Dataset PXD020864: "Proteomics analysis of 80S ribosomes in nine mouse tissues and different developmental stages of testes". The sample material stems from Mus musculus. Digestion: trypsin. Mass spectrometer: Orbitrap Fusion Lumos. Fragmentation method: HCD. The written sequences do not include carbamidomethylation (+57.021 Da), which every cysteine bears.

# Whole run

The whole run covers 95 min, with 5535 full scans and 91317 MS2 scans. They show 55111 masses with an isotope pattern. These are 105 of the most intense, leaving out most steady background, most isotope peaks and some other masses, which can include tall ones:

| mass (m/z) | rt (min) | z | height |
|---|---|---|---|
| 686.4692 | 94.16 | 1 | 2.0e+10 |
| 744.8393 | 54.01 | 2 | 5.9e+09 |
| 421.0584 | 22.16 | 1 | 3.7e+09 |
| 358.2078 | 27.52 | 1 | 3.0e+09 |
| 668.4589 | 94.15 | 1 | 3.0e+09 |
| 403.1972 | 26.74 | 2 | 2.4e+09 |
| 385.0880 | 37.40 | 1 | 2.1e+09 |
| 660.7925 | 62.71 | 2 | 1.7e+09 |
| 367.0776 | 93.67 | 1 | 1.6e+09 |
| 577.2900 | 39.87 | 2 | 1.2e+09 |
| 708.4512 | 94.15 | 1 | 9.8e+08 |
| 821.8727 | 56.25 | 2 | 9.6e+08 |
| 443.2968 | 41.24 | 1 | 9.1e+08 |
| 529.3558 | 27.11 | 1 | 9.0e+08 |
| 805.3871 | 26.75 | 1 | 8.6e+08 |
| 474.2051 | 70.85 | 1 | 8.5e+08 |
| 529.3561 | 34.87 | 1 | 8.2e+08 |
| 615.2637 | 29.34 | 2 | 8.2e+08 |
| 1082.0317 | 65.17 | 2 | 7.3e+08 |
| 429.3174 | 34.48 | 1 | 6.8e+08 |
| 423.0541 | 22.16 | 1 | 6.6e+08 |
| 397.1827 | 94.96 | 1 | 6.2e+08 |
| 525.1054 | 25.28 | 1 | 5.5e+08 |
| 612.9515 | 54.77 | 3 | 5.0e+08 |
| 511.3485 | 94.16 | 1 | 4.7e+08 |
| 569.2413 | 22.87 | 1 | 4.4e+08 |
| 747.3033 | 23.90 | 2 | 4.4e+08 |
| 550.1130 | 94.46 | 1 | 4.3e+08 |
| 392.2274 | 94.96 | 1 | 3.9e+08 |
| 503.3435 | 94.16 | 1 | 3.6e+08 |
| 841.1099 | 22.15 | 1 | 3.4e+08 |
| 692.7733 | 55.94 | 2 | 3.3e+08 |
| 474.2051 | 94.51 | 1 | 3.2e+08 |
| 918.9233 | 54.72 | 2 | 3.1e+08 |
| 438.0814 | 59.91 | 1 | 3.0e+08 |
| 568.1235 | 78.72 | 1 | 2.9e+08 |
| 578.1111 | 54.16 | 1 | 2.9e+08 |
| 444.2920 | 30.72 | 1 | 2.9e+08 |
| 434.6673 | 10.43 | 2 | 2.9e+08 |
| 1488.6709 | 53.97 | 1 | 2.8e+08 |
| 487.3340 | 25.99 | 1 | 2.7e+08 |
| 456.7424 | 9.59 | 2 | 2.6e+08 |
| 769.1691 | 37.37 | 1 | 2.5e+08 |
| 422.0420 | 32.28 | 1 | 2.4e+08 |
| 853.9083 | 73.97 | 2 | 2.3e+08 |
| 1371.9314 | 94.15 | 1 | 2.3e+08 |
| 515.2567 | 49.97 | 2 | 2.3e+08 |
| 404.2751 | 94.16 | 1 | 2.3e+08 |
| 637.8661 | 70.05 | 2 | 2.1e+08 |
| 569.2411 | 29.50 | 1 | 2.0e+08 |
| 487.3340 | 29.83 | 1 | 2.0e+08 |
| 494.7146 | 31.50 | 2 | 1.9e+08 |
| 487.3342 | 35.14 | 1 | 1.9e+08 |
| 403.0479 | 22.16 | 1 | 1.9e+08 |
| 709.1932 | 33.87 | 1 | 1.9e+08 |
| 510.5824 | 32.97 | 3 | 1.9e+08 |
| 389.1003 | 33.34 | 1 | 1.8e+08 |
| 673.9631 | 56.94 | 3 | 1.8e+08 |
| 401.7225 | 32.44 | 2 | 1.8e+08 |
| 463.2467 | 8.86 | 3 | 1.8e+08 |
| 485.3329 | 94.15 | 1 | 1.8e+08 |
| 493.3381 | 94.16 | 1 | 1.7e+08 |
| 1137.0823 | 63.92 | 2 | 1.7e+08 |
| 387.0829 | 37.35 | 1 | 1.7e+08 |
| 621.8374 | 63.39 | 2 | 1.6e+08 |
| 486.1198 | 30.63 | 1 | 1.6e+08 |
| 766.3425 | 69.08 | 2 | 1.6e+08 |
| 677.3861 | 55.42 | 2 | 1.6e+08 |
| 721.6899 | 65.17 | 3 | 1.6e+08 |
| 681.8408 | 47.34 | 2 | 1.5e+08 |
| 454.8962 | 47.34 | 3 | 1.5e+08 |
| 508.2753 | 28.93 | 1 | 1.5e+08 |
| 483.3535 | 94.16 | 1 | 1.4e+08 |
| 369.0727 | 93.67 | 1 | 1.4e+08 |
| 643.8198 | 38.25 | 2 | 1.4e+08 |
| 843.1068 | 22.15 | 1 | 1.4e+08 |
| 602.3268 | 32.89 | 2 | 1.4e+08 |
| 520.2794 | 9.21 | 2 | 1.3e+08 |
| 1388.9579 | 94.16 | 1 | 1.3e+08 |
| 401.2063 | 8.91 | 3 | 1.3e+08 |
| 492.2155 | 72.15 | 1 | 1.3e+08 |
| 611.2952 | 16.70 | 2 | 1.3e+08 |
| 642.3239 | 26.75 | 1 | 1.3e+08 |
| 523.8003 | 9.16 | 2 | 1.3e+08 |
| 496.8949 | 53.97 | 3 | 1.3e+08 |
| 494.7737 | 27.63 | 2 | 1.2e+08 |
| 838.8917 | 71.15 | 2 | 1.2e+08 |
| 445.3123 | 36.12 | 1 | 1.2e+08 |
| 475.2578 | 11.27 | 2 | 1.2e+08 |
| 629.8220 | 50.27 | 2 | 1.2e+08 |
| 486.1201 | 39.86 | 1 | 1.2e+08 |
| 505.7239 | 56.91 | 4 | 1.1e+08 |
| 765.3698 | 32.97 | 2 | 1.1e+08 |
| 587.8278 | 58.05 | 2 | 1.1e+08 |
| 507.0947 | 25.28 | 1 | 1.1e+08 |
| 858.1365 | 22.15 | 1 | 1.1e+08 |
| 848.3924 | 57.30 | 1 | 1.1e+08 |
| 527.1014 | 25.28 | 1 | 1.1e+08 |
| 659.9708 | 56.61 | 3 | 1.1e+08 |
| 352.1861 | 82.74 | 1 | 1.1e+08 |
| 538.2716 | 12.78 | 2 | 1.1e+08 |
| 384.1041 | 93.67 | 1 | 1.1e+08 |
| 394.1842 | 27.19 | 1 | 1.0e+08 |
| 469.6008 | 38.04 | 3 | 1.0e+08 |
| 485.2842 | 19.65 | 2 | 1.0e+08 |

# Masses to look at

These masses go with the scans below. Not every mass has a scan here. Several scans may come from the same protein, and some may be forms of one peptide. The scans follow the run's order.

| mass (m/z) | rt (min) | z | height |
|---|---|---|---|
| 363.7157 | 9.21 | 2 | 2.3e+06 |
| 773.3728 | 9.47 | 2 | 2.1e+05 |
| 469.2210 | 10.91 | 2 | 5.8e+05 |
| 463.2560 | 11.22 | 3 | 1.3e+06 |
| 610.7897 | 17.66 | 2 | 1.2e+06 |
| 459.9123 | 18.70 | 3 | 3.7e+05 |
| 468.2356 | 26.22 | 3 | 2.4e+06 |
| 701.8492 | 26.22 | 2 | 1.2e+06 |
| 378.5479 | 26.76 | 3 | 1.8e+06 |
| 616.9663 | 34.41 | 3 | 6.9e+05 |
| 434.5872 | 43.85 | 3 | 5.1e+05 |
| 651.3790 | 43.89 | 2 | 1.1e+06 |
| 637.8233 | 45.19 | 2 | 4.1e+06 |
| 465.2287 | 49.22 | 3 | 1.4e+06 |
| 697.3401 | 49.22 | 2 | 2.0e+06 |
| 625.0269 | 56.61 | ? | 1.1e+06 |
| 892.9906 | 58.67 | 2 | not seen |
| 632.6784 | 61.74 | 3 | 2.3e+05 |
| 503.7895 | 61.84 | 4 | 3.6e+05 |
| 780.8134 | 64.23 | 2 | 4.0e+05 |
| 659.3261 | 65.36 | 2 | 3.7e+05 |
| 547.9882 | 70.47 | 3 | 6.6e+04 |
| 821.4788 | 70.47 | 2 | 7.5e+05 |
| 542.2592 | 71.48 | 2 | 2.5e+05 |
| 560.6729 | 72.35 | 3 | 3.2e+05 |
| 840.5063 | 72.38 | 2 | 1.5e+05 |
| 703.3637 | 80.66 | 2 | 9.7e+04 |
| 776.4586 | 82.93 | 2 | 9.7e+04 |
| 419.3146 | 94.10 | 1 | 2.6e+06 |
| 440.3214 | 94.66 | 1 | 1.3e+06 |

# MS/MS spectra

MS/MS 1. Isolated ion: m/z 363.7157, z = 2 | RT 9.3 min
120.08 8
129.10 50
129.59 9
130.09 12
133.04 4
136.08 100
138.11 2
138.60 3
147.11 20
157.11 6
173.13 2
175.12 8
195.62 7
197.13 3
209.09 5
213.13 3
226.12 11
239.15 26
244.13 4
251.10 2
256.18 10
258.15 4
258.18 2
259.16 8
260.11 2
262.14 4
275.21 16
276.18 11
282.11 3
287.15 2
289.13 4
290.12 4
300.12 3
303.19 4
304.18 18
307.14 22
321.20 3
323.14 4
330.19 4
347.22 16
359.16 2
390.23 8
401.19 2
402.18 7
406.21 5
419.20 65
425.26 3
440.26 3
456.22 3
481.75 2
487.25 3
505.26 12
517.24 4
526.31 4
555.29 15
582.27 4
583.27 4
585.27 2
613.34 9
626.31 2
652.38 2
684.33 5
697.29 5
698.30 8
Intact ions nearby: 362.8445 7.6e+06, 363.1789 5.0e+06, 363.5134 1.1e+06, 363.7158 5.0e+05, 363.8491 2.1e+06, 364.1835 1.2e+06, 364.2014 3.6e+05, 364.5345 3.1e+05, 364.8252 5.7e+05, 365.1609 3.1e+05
Annotation: no ion series assigned
Assignment: no peptide assigned
Some peaks fit a peptide that may have been co-isolated: RFDYDDKK (3+, m/z 362.84): 147.11 -> y1 | 275.21 -> y2 | 304.18 -> b2 | 390.23 -> y3 | 419.20 -> b3 | 505.26 -> y4 | 582.27 -> b4 | 697.29 -> b5

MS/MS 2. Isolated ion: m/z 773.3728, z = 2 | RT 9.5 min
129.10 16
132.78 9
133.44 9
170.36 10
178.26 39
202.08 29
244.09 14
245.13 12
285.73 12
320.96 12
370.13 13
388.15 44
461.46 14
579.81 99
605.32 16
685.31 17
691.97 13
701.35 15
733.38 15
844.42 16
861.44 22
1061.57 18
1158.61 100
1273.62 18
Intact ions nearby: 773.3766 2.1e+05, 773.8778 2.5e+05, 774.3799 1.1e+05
Annotation: 1158.61 -> y11 | 579.81 -> y11²⁺ | 388.15 -> b5 | 202.08 -> b3 | 861.44 -> y8 | 1273.62 -> y12 | 1061.57 -> y10 | 685.31 -> b8 | 129.10 -> y1-H2O | 605.32 -> y6 | 844.42 -> y8-NH3 | 733.38 -> y7 | 701.35 -> y14²⁺ | 244.09 -> internal GAD | 370.13 -> b5-H2O
Assignment: SGGADPSLQQGEGSKK [90%]

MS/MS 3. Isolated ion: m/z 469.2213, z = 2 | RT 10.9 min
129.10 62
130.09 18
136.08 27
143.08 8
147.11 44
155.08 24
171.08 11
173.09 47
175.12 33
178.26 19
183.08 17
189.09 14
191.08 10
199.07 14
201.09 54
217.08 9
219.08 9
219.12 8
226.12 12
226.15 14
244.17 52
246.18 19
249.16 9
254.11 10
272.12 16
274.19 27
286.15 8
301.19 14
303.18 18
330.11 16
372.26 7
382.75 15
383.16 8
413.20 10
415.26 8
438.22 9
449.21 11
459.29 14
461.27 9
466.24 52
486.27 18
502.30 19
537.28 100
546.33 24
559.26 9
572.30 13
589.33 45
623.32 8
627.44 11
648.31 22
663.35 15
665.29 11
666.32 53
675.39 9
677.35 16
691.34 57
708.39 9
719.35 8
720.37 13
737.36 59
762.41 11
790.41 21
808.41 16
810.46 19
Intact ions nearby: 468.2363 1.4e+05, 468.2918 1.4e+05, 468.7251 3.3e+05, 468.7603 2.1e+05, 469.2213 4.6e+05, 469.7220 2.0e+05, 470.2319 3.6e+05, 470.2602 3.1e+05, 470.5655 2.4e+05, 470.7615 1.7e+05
Annotation: 537.28 -> y4 | 737.36 -> y6 | 201.09 -> b2 | 666.32 -> y5 | 466.24 -> y3 | 173.09 -> a2 | 175.12 -> y1 | 136.08 -> immonium Y | 648.31 -> y5-H2O | 303.18 -> y2 | 183.08 -> b2-H2O | 272.12 -> b3 | 449.21 -> y3-NH3 | 254.11 -> b3-H2O | 286.15 -> y2-NH3 | 383.16 -> b4-H2O | 719.35 -> y6-H2O
Assignment: EAAEAYQR [99%]

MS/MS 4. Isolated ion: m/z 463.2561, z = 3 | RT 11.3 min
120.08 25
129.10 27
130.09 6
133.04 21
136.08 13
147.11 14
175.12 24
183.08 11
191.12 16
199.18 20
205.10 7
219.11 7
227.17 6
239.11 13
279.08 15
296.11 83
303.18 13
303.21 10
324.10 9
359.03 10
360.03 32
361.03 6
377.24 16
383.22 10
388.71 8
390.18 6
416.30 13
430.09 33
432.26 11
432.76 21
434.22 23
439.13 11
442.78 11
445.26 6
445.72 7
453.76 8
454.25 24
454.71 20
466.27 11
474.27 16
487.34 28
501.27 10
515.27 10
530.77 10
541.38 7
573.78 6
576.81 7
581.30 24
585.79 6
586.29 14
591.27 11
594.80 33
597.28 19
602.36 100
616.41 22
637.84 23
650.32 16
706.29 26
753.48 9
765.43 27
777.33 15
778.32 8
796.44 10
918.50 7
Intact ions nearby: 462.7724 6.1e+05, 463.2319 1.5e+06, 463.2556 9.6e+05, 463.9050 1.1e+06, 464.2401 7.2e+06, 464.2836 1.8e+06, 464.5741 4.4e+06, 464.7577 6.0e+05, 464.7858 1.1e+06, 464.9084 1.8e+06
Annotation: 129.10 -> y1-H2O | 581.30 -> y10²⁺ | 637.84 -> y11²⁺ | 199.18 -> a2 | 147.11 -> y1 | 515.27 -> y9-NH3²⁺ | 303.21 -> y2 | 918.50 -> y8 | 227.17 -> b2 | 130.09 -> y1-NH3
Assignment: ILDQSEAEKARK [90%]

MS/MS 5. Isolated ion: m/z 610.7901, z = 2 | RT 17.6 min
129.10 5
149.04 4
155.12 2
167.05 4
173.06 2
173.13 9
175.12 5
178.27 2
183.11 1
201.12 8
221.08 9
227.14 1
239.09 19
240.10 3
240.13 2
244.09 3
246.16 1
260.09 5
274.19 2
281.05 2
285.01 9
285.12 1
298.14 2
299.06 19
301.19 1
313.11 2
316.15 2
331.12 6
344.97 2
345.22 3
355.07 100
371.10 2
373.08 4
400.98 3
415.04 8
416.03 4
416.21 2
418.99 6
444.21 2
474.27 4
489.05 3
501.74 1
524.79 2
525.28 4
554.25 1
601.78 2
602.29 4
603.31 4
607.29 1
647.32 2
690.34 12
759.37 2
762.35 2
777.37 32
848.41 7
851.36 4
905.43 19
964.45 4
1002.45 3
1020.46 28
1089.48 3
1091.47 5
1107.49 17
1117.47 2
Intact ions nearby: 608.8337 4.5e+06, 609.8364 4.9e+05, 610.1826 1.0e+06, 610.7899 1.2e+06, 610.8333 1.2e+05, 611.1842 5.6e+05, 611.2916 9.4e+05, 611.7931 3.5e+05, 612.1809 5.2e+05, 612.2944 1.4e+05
Annotation: 777.37 -> y7 | 1020.46 -> y10 | 905.43 -> y9 | 1107.49 -> y11 | 690.34 -> y6 | 173.13 -> a2 | 201.12 -> b2 | 848.41 -> y8 | 331.12 -> internal SDGA | 260.09 -> internal SDG | 175.12 -> y1 | 603.31 -> y5 | 474.27 -> y4 | 1002.45 -> y10-H2O | 345.22 -> y3 | 1089.48 -> y11-H2O | 244.09 -> internal DGA | 444.21 -> b5 | 416.21 -> a5 | 298.14 -> b3-H2O | 601.78 -> prec-H2O²⁺ | 274.19 -> y2 | 759.37 -> y7-H2O | 316.15 -> b3 | 183.11 -> b2-H2O | 554.25 -> y11²⁺
Assignment: LSDGASSEEAVR [99%]

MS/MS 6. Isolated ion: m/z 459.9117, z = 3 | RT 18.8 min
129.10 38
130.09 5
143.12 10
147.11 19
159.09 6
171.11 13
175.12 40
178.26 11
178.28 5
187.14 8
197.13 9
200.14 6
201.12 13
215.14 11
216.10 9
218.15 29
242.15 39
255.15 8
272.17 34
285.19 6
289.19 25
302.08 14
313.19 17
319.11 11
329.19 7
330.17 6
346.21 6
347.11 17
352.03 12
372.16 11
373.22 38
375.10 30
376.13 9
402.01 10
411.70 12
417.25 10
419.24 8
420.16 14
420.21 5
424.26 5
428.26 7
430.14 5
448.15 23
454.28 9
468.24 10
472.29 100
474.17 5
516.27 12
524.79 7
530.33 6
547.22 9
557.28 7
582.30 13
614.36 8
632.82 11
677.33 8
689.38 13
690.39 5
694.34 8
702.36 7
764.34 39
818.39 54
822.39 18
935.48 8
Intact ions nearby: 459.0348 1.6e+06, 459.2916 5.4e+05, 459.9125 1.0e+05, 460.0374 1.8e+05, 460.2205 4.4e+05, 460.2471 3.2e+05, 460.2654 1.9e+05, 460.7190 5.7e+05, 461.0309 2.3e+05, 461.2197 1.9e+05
Annotation: 175.12 -> y1 | 822.39 -> y8 | 582.30 -> y11²⁺ | 516.27 -> y10-NH3²⁺ | 411.70 -> y8²⁺ | 632.82 -> y12²⁺ | 215.14 -> b2 | 468.24 -> y9²⁺ | 197.13 -> b2-H2O | 187.14 -> a2 | 935.48 -> y9 | 694.34 -> y6 | 557.28 -> y5 | 524.79 -> y10²⁺ | 330.17 -> b3
Assignment: LTDLLGAHSHSAR [99%]

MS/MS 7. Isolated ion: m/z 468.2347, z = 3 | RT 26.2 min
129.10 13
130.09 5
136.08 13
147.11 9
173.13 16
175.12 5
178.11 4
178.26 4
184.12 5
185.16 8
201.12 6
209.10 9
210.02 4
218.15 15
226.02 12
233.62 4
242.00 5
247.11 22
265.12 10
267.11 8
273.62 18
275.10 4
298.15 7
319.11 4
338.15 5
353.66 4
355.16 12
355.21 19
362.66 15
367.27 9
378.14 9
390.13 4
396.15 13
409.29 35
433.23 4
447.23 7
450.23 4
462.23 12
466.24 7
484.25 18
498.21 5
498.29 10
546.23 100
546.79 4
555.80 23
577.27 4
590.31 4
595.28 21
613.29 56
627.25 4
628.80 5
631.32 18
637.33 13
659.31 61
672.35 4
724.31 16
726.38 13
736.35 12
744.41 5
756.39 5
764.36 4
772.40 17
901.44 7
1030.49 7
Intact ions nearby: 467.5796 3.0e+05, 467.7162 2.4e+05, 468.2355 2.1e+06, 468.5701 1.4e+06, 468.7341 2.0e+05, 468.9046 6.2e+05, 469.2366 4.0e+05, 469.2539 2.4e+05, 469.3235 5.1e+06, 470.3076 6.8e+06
Annotation: 546.23 -> b4-H2O | 659.31 -> b5-H2O | 613.29 -> y5 | 555.80 -> y9²⁺ | 595.28 -> y5-H2O | 355.21 -> y3 | 273.62 -> b4-H2O²⁺ | 484.25 -> y4 | 772.40 -> b6-H2O | 218.15 -> y2 | 396.15 -> internal EEH | 637.33 -> y10²⁺ | 129.10 -> y1-H2O | 136.08 -> immonium Y | 726.38 -> y6 | 462.23 -> prec-H2O³⁺ | 265.12 -> a2 | 498.29 -> y8²⁺ | 378.14 -> internal EEH-H2O | 147.11 -> y1 | 209.10 -> internal HA | 267.11 -> internal EH | 466.24 -> y4-H2O | 901.44 -> b7-H2O | 298.15 -> y5-H2O²⁺ | 1030.49 -> b8-H2O | 201.12 -> y2-NH3 | 338.15 -> internal EHA | 628.80 -> b10²⁺ | 130.09 -> y1-NH3 | 233.62 -> y4-H2O²⁺ | 390.13 -> b3-H2O | 275.10 -> b2-H2O | 546.79 -> y9-H2O²⁺ | 178.11 -> y3²⁺
Assignment: EYDRLLEEHAK [99%]

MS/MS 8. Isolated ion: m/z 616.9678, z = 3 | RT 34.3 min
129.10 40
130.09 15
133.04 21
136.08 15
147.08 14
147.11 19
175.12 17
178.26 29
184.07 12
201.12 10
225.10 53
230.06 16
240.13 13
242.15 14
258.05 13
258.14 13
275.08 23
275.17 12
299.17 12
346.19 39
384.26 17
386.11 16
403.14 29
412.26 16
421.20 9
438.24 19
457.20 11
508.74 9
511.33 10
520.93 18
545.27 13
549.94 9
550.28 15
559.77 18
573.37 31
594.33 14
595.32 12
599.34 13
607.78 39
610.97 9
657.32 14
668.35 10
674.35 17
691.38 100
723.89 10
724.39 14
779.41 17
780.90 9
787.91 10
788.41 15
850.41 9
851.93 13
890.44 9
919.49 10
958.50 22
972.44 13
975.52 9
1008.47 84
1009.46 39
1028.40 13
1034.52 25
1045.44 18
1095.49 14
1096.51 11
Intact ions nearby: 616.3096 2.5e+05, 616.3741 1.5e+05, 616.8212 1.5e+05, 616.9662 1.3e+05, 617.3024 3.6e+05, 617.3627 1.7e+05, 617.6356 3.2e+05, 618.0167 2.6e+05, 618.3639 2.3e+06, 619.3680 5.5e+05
Annotation: 691.38 -> y6 | 129.10 -> y1-H2O | 346.19 -> y6²⁺ | 403.14 -> b3 | 1034.52 -> y9 | 275.08 -> b2 | 133.04 -> a1 | 147.11 -> y1 | 438.24 -> y3 | 1045.44 -> b9 | 779.41 -> y14-NH3²⁺ | 674.35 -> y12²⁺ | 386.11 -> b3-NH3 | 788.41 -> y14²⁺ M+1 | 130.09 -> y1-NH3 | 136.08 -> immonium Y | 594.33 -> y5 | 545.27 -> internal PGVYQ | 258.14 -> y2-NH3 | 1028.40 -> b9-NH3 | 258.05 -> b2-NH3 | 275.17 -> y2 | 457.20 -> b8-NH3²⁺ | 723.89 -> y13²⁺ | 919.49 -> y8 | 787.91 -> y14²⁺ | 421.20 -> y3-NH3 | 610.97 -> prec-H2O³⁺
Assignment: CNQVNAKDDLPGVYQK [99%]

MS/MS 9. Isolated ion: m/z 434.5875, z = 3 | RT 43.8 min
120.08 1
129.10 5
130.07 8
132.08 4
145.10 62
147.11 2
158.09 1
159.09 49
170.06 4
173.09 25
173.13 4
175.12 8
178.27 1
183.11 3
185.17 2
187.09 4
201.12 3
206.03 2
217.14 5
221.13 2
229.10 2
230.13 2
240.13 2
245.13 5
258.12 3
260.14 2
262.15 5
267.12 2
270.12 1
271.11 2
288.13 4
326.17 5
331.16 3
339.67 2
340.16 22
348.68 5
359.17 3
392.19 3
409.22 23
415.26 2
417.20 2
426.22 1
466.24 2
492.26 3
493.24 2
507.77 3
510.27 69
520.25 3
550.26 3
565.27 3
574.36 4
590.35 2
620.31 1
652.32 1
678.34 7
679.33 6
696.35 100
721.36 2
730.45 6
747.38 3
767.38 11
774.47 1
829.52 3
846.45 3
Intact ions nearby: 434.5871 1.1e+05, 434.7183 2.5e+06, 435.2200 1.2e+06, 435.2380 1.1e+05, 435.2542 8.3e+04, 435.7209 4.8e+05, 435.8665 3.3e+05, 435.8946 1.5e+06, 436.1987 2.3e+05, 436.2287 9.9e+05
Annotation: 730.45 -> y7 | 129.10 -> y1-H2O | 574.36 -> y5 | 829.52 -> y8 | 201.12 -> a2 | 415.26 -> y8²⁺ | 147.11 -> y1
Assignment: EVMIVGVGEKIK [90%]
Likely co-fragmented peptide: TAWTFSR (2+, m/z 434.72): 173.09 -> b2 | 175.12 -> y1 | 262.15 -> y2 | 359.17 -> b3 | 409.22 -> y3 | 510.27 -> y4 | 696.35 -> y5 | 767.38 -> y6

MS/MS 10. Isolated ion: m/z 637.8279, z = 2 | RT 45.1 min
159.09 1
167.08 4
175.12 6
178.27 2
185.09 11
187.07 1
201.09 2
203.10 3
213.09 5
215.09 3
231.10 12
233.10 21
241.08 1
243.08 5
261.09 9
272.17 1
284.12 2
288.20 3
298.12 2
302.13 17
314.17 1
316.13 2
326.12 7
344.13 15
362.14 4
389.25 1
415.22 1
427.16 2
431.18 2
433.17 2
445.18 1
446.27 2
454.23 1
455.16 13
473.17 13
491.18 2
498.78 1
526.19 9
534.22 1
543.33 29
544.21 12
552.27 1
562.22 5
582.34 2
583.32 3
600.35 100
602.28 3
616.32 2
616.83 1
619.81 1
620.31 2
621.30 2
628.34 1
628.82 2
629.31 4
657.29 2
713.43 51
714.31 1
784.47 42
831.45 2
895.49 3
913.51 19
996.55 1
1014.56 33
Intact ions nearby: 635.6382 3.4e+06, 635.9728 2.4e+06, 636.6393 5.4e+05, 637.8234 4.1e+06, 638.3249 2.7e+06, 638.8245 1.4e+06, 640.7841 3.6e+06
Annotation: 600.35 -> y6 | 713.43 -> y7 | 784.47 -> y8 | 1014.56 -> y10 | 543.33 -> y5 | 233.10 -> a2 | 913.51 -> y9 | 302.13 -> internal TEA | 344.13 -> b3-H2O | 473.17 -> b4-H2O | 544.21 -> b5-H2O | 231.10 -> internal TE | 261.09 -> b2 | 175.12 -> y1 | 243.08 -> b2-H2O | 213.09 -> internal TE-H2O | 562.22 -> b5 | 362.14 -> b3 | 629.31 -> prec-NH3²⁺ | 583.32 -> y6-NH3 | 288.20 -> y2 | 203.10 -> internal TE-CO | 895.49 -> y9-H2O | 628.82 -> prec-H2O²⁺ | 433.17 -> internal MTEA | 491.18 -> b4 | 201.09 -> internal EA | 657.29 -> b6-H2O | 284.12 -> internal TEA-H2O | 582.34 -> y6-H2O | 446.27 -> y4 | 714.31 -> b7-H2O | 996.55 -> y10-H2O | 389.25 -> y3 | 415.22 -> internal TEAL | 498.78 -> y10-H2O²⁺ | 534.22 -> a5 | 314.17 -> internal EAL
Assignment: EMTEALGPGTIR [90%]

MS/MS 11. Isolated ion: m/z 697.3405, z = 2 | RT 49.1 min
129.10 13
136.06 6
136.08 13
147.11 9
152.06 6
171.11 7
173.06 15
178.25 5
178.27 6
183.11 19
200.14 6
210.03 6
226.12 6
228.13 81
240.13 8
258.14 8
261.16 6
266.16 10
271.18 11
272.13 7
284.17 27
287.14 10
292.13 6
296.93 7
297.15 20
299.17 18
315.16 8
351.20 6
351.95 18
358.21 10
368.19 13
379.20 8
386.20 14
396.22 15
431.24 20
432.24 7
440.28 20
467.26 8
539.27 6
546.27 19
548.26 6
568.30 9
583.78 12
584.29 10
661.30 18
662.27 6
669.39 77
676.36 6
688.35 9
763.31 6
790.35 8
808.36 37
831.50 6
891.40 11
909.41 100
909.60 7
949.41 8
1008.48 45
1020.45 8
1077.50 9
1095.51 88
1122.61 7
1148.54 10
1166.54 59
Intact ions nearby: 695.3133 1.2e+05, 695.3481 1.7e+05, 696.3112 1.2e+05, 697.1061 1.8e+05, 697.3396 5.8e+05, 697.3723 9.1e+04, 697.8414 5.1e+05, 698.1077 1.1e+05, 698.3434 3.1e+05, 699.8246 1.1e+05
Annotation: 909.41 -> y7 | 1095.51 -> y9 | 228.13 -> b3 | 1166.54 -> y10 | 1008.48 -> y8 | 808.36 -> y6 | 284.17 -> y2 | 431.24 -> y3 | 546.27 -> y4 | 299.17 -> b4 | 661.30 -> y5 | 386.20 -> b5 | 129.10 -> y1-H2O | 368.19 -> b5-H2O | 583.78 -> y10²⁺ | 891.40 -> y7-H2O | 271.18 -> a4 | 1148.54 -> y10-H2O | 266.16 -> y2-H2O | 358.21 -> a5 | 147.11 -> y1 | 1077.50 -> y9-H2O | 568.30 -> b7-H2O | 790.35 -> y6-H2O | 240.13 -> internal VAS-H2O | 467.26 -> b6-H2O | 258.14 -> internal VAS | 171.11 -> internal AV | 548.26 -> y9²⁺ | 200.14 -> a3
Assignment: GAVASVTFDDFHK [99%]

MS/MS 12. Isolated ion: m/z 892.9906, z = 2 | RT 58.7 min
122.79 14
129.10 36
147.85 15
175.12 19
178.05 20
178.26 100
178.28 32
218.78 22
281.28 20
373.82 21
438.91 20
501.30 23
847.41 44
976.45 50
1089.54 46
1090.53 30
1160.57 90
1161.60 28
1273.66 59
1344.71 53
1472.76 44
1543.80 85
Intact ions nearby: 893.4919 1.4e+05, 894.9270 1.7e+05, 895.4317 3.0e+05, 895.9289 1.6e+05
Annotation: 1160.57 -> y10 | 1543.80 -> y14 | 1273.66 -> y11 | 1344.71 -> y12 | 976.45 -> y8 | 1089.54 -> y9 | 847.41 -> y7 | 1472.76 -> y13 | 175.12 -> y1
Assignment: LKAQALAIETEAELER [99%]

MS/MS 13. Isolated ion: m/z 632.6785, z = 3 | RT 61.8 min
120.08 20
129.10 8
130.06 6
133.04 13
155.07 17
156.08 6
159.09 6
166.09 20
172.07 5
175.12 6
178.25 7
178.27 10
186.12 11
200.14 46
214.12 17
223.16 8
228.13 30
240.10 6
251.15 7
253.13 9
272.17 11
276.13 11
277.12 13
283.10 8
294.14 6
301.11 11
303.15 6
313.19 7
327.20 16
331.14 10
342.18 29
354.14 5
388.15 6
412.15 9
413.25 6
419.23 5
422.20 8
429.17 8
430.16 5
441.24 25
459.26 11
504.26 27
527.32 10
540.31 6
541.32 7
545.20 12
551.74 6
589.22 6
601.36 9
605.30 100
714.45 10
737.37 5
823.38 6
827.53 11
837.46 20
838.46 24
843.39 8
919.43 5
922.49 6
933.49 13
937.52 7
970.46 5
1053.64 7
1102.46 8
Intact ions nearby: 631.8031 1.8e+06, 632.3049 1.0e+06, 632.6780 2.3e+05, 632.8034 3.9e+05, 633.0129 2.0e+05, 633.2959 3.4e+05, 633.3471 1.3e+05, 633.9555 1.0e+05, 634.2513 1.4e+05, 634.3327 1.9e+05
Annotation: 827.53 -> y7 | 527.32 -> y9²⁺ | 714.45 -> y6 | 601.36 -> y5 | 223.16 -> a2 | 422.20 -> b7²⁺ | 843.39 -> b7 | 1053.64 -> y9 | 251.15 -> b2 | 175.12 -> y1
Assignment: HLYAKDDPELIDVLVR [90%]

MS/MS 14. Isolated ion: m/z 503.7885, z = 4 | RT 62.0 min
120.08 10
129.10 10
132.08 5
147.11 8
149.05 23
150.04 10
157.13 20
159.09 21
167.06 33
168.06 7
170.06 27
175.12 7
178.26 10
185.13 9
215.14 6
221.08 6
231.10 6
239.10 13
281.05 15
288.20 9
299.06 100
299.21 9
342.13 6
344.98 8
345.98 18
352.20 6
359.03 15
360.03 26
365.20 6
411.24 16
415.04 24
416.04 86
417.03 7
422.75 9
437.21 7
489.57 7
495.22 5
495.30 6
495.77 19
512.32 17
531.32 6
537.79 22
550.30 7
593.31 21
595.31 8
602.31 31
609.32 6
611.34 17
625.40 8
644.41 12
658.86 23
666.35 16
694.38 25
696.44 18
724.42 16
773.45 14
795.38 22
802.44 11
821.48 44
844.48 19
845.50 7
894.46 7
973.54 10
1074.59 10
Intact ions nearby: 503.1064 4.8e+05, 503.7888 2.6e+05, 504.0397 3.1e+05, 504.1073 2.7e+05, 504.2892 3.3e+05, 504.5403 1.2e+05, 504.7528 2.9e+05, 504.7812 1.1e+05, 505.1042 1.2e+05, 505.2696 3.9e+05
Annotation: 602.31 -> y10²⁺ | 694.38 -> y12²⁺ | 658.86 -> y11²⁺ | 537.79 -> y9²⁺ | 593.31 -> y10-H2O²⁺ | 844.48 -> y7 | 696.44 -> b7 | 512.32 -> b5 | 611.34 -> b12-H2O²⁺ | 773.45 -> y6 | 644.41 -> y5 | 1074.59 -> y9 | 973.54 -> y8 | 129.10 -> y1-H2O | 422.75 -> y7²⁺ | 625.40 -> b6 | 147.11 -> y1 | 531.32 -> y4 | 495.30 -> b5-NH3
Assignment: LKAQALAIETEAELERVK [99%]

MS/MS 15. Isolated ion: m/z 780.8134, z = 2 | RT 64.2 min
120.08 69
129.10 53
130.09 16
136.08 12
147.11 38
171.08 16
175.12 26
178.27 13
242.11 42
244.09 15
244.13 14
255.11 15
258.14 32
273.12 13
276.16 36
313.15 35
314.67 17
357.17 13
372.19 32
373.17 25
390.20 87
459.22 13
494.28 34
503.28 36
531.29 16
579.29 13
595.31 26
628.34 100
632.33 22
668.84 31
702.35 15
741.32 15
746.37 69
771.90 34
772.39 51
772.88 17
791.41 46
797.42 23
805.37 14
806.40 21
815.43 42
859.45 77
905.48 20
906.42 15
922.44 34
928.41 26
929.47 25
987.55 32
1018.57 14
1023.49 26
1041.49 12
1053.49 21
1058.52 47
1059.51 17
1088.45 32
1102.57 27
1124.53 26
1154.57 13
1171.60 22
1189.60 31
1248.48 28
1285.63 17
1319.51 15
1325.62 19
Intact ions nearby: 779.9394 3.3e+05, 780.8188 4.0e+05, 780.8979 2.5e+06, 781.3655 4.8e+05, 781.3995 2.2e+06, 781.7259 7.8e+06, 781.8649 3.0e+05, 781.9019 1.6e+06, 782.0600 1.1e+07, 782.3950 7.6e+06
Annotation: 120.08 -> immonium F | 242.11 -> b3 | 313.15 -> b4 | 1088.45 -> y8 | 1248.48 -> y9 | 175.12 -> y1 | 928.41 -> y7 | 171.08 -> b2 | 1319.51 -> y10 | 579.29 -> y4
Assignment: (+42.01)-AGAACCFSDEQFR [99%]

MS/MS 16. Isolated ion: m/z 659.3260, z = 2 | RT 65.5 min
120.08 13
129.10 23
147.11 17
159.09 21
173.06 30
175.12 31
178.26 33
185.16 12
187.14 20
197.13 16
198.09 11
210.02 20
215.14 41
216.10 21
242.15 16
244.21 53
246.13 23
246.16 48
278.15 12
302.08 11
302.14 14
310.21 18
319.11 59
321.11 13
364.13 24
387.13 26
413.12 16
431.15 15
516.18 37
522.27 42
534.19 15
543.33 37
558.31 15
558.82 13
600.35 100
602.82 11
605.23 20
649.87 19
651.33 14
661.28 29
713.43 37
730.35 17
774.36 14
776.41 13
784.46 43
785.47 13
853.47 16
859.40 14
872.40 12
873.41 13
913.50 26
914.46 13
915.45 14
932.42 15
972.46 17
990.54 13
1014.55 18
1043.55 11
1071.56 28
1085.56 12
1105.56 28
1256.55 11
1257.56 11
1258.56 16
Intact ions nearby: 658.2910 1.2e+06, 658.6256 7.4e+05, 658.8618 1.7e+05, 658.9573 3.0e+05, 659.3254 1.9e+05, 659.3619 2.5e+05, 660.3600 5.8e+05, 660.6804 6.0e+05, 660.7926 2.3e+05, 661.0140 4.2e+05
Relative to scan 10, this peptide measures about 43.00 Da heavier. The peaks in common include scan 10's y1, y5, y6, y7, y8, y9 and y10. Shifted by that mass: that scan's b4 to 534.19, b5 to 605.23.
Annotation: 600.35 -> y6 | 784.46 -> y8 | 516.18 -> b4-H2O | 543.33 -> y5 | 713.43 -> y7 | 175.12 -> y1 | 173.06 -> b1 | 913.50 -> y9 | 387.13 -> b3-H2O | 605.23 -> b5 | 1014.55 -> y10 | 242.15 -> internal ALG | 534.19 -> b4 | 302.14 -> internal TEA
Assignment: (+43.01)-EMTEALGPGTIR [90%]

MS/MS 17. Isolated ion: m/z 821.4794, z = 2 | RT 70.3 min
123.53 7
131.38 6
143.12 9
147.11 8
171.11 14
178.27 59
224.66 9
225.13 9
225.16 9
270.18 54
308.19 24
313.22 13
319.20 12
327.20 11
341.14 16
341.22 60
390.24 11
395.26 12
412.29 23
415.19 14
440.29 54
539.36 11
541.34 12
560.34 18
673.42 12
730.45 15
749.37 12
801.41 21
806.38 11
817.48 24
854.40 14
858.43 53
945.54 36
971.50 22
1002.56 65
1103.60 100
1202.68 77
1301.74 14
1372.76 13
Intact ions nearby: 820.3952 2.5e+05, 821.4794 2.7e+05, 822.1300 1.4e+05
Annotation: 1103.60 -> y13 | 1202.68 -> y14 | 1002.56 -> y12 | 341.22 -> b4 | 440.29 -> b5 | 270.18 -> b3 | 945.54 -> y11 | 817.48 -> y9 | 412.29 -> a5 | 560.34 -> y6 | 730.45 -> y8 | 1301.74 -> y15 | 171.11 -> b2 | 313.22 -> a4 | 673.42 -> y7 | 319.20 -> y3 | 539.36 -> b6 | 390.24 -> y4 | 143.12 -> a2 | 147.11 -> y1
Assignment: GLVAVVTGGASGLGLATAK [99%]

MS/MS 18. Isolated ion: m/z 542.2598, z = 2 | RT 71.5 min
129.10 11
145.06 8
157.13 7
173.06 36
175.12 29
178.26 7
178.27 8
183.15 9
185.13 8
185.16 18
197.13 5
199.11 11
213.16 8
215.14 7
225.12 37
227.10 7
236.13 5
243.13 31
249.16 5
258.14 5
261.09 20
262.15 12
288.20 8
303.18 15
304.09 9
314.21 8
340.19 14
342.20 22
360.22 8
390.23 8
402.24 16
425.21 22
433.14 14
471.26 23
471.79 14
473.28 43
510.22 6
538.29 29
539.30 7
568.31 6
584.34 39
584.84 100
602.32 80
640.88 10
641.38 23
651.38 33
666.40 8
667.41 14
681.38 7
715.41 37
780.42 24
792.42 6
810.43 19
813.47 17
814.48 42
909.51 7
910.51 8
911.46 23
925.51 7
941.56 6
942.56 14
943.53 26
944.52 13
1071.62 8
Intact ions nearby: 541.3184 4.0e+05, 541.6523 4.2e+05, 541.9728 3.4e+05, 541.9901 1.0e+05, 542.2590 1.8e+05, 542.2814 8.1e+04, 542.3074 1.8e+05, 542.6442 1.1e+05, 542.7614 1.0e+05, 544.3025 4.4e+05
Annotation: 173.06 -> b1 | 651.38 -> y5 | 175.12 -> y1 | 538.29 -> y4 | 780.42 -> y6 | 911.46 -> y7 | 425.21 -> y3 | 433.14 -> b3 | 262.15 -> y2 | 304.09 -> b2 | 145.06 -> a1
Assignment: (+43.01)-EMELIYSR [90%]

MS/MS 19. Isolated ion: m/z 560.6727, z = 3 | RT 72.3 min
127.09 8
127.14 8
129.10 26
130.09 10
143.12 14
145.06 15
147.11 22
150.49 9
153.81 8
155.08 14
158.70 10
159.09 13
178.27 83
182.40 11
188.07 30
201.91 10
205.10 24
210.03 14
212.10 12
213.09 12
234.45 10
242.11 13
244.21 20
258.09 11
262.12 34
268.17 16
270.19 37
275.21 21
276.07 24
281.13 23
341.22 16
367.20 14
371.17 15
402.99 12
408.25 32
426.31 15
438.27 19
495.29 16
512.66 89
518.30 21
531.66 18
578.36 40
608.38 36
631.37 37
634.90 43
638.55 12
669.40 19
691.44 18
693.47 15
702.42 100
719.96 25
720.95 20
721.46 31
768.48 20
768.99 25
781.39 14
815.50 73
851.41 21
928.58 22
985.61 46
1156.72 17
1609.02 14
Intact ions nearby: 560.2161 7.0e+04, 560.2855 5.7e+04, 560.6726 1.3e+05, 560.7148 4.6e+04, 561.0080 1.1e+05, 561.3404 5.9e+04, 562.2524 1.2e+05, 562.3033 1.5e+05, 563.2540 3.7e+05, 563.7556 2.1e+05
Annotation: 702.42 -> y6 | 512.66 -> y15³⁺ | 815.50 -> y7 | 985.61 -> y9 | 634.90 -> y12²⁺ | 578.36 -> y11²⁺ | 631.37 -> y5 | 408.25 -> y7²⁺ | 129.10 -> y1-H2O | 768.99 -> y15²⁺ M+1 | 719.96 -> y14²⁺ | 281.13 -> b4-H2O | 928.58 -> y8 | 147.11 -> y1 | 518.30 -> y4 | 275.21 -> y2 | 768.48 -> y15²⁺ | 438.27 -> internal PGLIG | 531.66 -> y16³⁺ | 691.44 -> y13²⁺ | 268.17 -> internal PGL | 341.22 -> internal GLIG | 145.06 -> b2 | 242.11 -> b3 | 212.10 -> internal GPG | 130.09 -> y1-NH3
Assignment: SGPGLIGLGIIALQDKK [99%]

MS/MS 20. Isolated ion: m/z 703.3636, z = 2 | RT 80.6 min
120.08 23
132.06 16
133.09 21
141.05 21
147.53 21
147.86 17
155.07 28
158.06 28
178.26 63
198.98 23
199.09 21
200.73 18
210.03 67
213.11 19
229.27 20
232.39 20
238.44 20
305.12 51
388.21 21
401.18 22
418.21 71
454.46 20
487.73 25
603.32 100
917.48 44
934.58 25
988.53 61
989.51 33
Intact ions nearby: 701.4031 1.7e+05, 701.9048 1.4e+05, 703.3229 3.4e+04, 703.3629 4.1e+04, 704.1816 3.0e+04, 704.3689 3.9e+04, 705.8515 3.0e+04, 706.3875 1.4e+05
Annotation: 603.32 -> y5 | 418.21 -> b3 | 988.53 -> y9 | 305.12 -> b2 | 917.48 -> y8 | 158.06 -> b1 | 120.08 -> immonium F | 401.18 -> b3-NH3
Assignment: (+43.01)-NFLASQVPFPSR [40%]

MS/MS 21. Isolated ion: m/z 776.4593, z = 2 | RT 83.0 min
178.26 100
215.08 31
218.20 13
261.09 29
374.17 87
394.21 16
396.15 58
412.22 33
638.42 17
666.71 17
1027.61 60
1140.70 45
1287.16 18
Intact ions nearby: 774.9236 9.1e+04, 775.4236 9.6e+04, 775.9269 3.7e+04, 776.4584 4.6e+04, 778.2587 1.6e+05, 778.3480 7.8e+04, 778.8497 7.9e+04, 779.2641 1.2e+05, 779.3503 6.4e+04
Annotation: 1027.61 -> y10 | 1140.70 -> y11 | 412.22 -> b5 | 394.21 -> b5-H2O
Assignment: SGPGLIGLGIIALQDK [60%]

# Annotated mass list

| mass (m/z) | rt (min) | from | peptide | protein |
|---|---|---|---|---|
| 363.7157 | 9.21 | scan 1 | unassigned | - |
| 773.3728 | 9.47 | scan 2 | SGGADPSLQQGEGSKK | Signal recognition particle 19 kDa protein (Q8BZ07) |
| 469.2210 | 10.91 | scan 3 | EAAEAYQR | Skic3 |
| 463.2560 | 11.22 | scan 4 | ILDQSEAEKARK | Mvp |
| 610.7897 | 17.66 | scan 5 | LSDGASSEEAVR | Skic3 |
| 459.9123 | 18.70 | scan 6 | LTDLLGAHSHSAR | Urad |
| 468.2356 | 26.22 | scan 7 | EYDRLLEEHAK | Bcap31 |
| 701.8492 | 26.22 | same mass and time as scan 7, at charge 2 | EYDRLLEEHAK | Bcap31 |
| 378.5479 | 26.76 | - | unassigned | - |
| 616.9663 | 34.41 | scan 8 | CNQVNAKDDLPGVYQK | Skic3 |
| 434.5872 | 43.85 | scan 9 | EVMIVGVGEKIK | Atp5f1c |
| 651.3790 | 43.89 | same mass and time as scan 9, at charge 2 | EVMIVGVGEKIK | Atp5f1c |
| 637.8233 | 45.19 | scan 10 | EMTEALGPGTIR | Mvp |
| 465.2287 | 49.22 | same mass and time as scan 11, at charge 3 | GAVASVTFDDFHK | Mvp |
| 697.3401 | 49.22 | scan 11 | GAVASVTFDDFHK | Mvp |
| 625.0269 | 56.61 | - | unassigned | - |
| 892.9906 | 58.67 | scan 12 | LKAQALAIETEAELER | Mvp |
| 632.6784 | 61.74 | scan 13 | HLYAKDDPELIDVLVR | Skic3 |
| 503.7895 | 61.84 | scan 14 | LKAQALAIETEAELERVK | Mvp |
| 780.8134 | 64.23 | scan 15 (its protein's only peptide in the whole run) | (+42.01)-AGAACCFSDEQFR | Pctp (rests on one peptide) |
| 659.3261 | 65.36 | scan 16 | (+43.01)-EMTEALGPGTIR | Mvp |
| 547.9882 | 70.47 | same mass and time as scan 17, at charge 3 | GLVAVVTGGASGLGLATAK | Hsd17b10 |
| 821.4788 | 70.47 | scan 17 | GLVAVVTGGASGLGLATAK | Hsd17b10 |
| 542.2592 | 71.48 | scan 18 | (+43.01)-EMELIYSR | Mvp |
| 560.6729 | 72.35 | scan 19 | SGPGLIGLGIIALQDKK | Skic3 |
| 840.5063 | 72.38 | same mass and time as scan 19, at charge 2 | SGPGLIGLGIIALQDKK | Skic3 |
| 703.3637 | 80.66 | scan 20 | (+43.01)-NFLASQVPFPSR (only a guess) | Hsd17b10, if the peptide is right |
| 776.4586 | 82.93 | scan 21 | SGPGLIGLGIIALQDK (uncertain) | Skic3, if the peptide is right |
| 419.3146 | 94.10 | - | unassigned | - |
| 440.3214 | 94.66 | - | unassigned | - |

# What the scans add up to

- Scans 3, 5, 8, 13 and 19: 5 peptides of Superkiller complex protein 3 (Skic3, F8VPK0). These scans cover residues 87-102, 271-287, 363-374, 998-1005 and 1528-1543 of its 1563 residues. Scan 21 may belong here too.
- Scans 4, 10, 11, 12, 14, 16 and 18: 6 peptides of Major vault protein (Mvp, Q9EQK5). These scans cover residues 581-593, 693-704, 746-763, 767-774 and 797-808 of its 861 residues.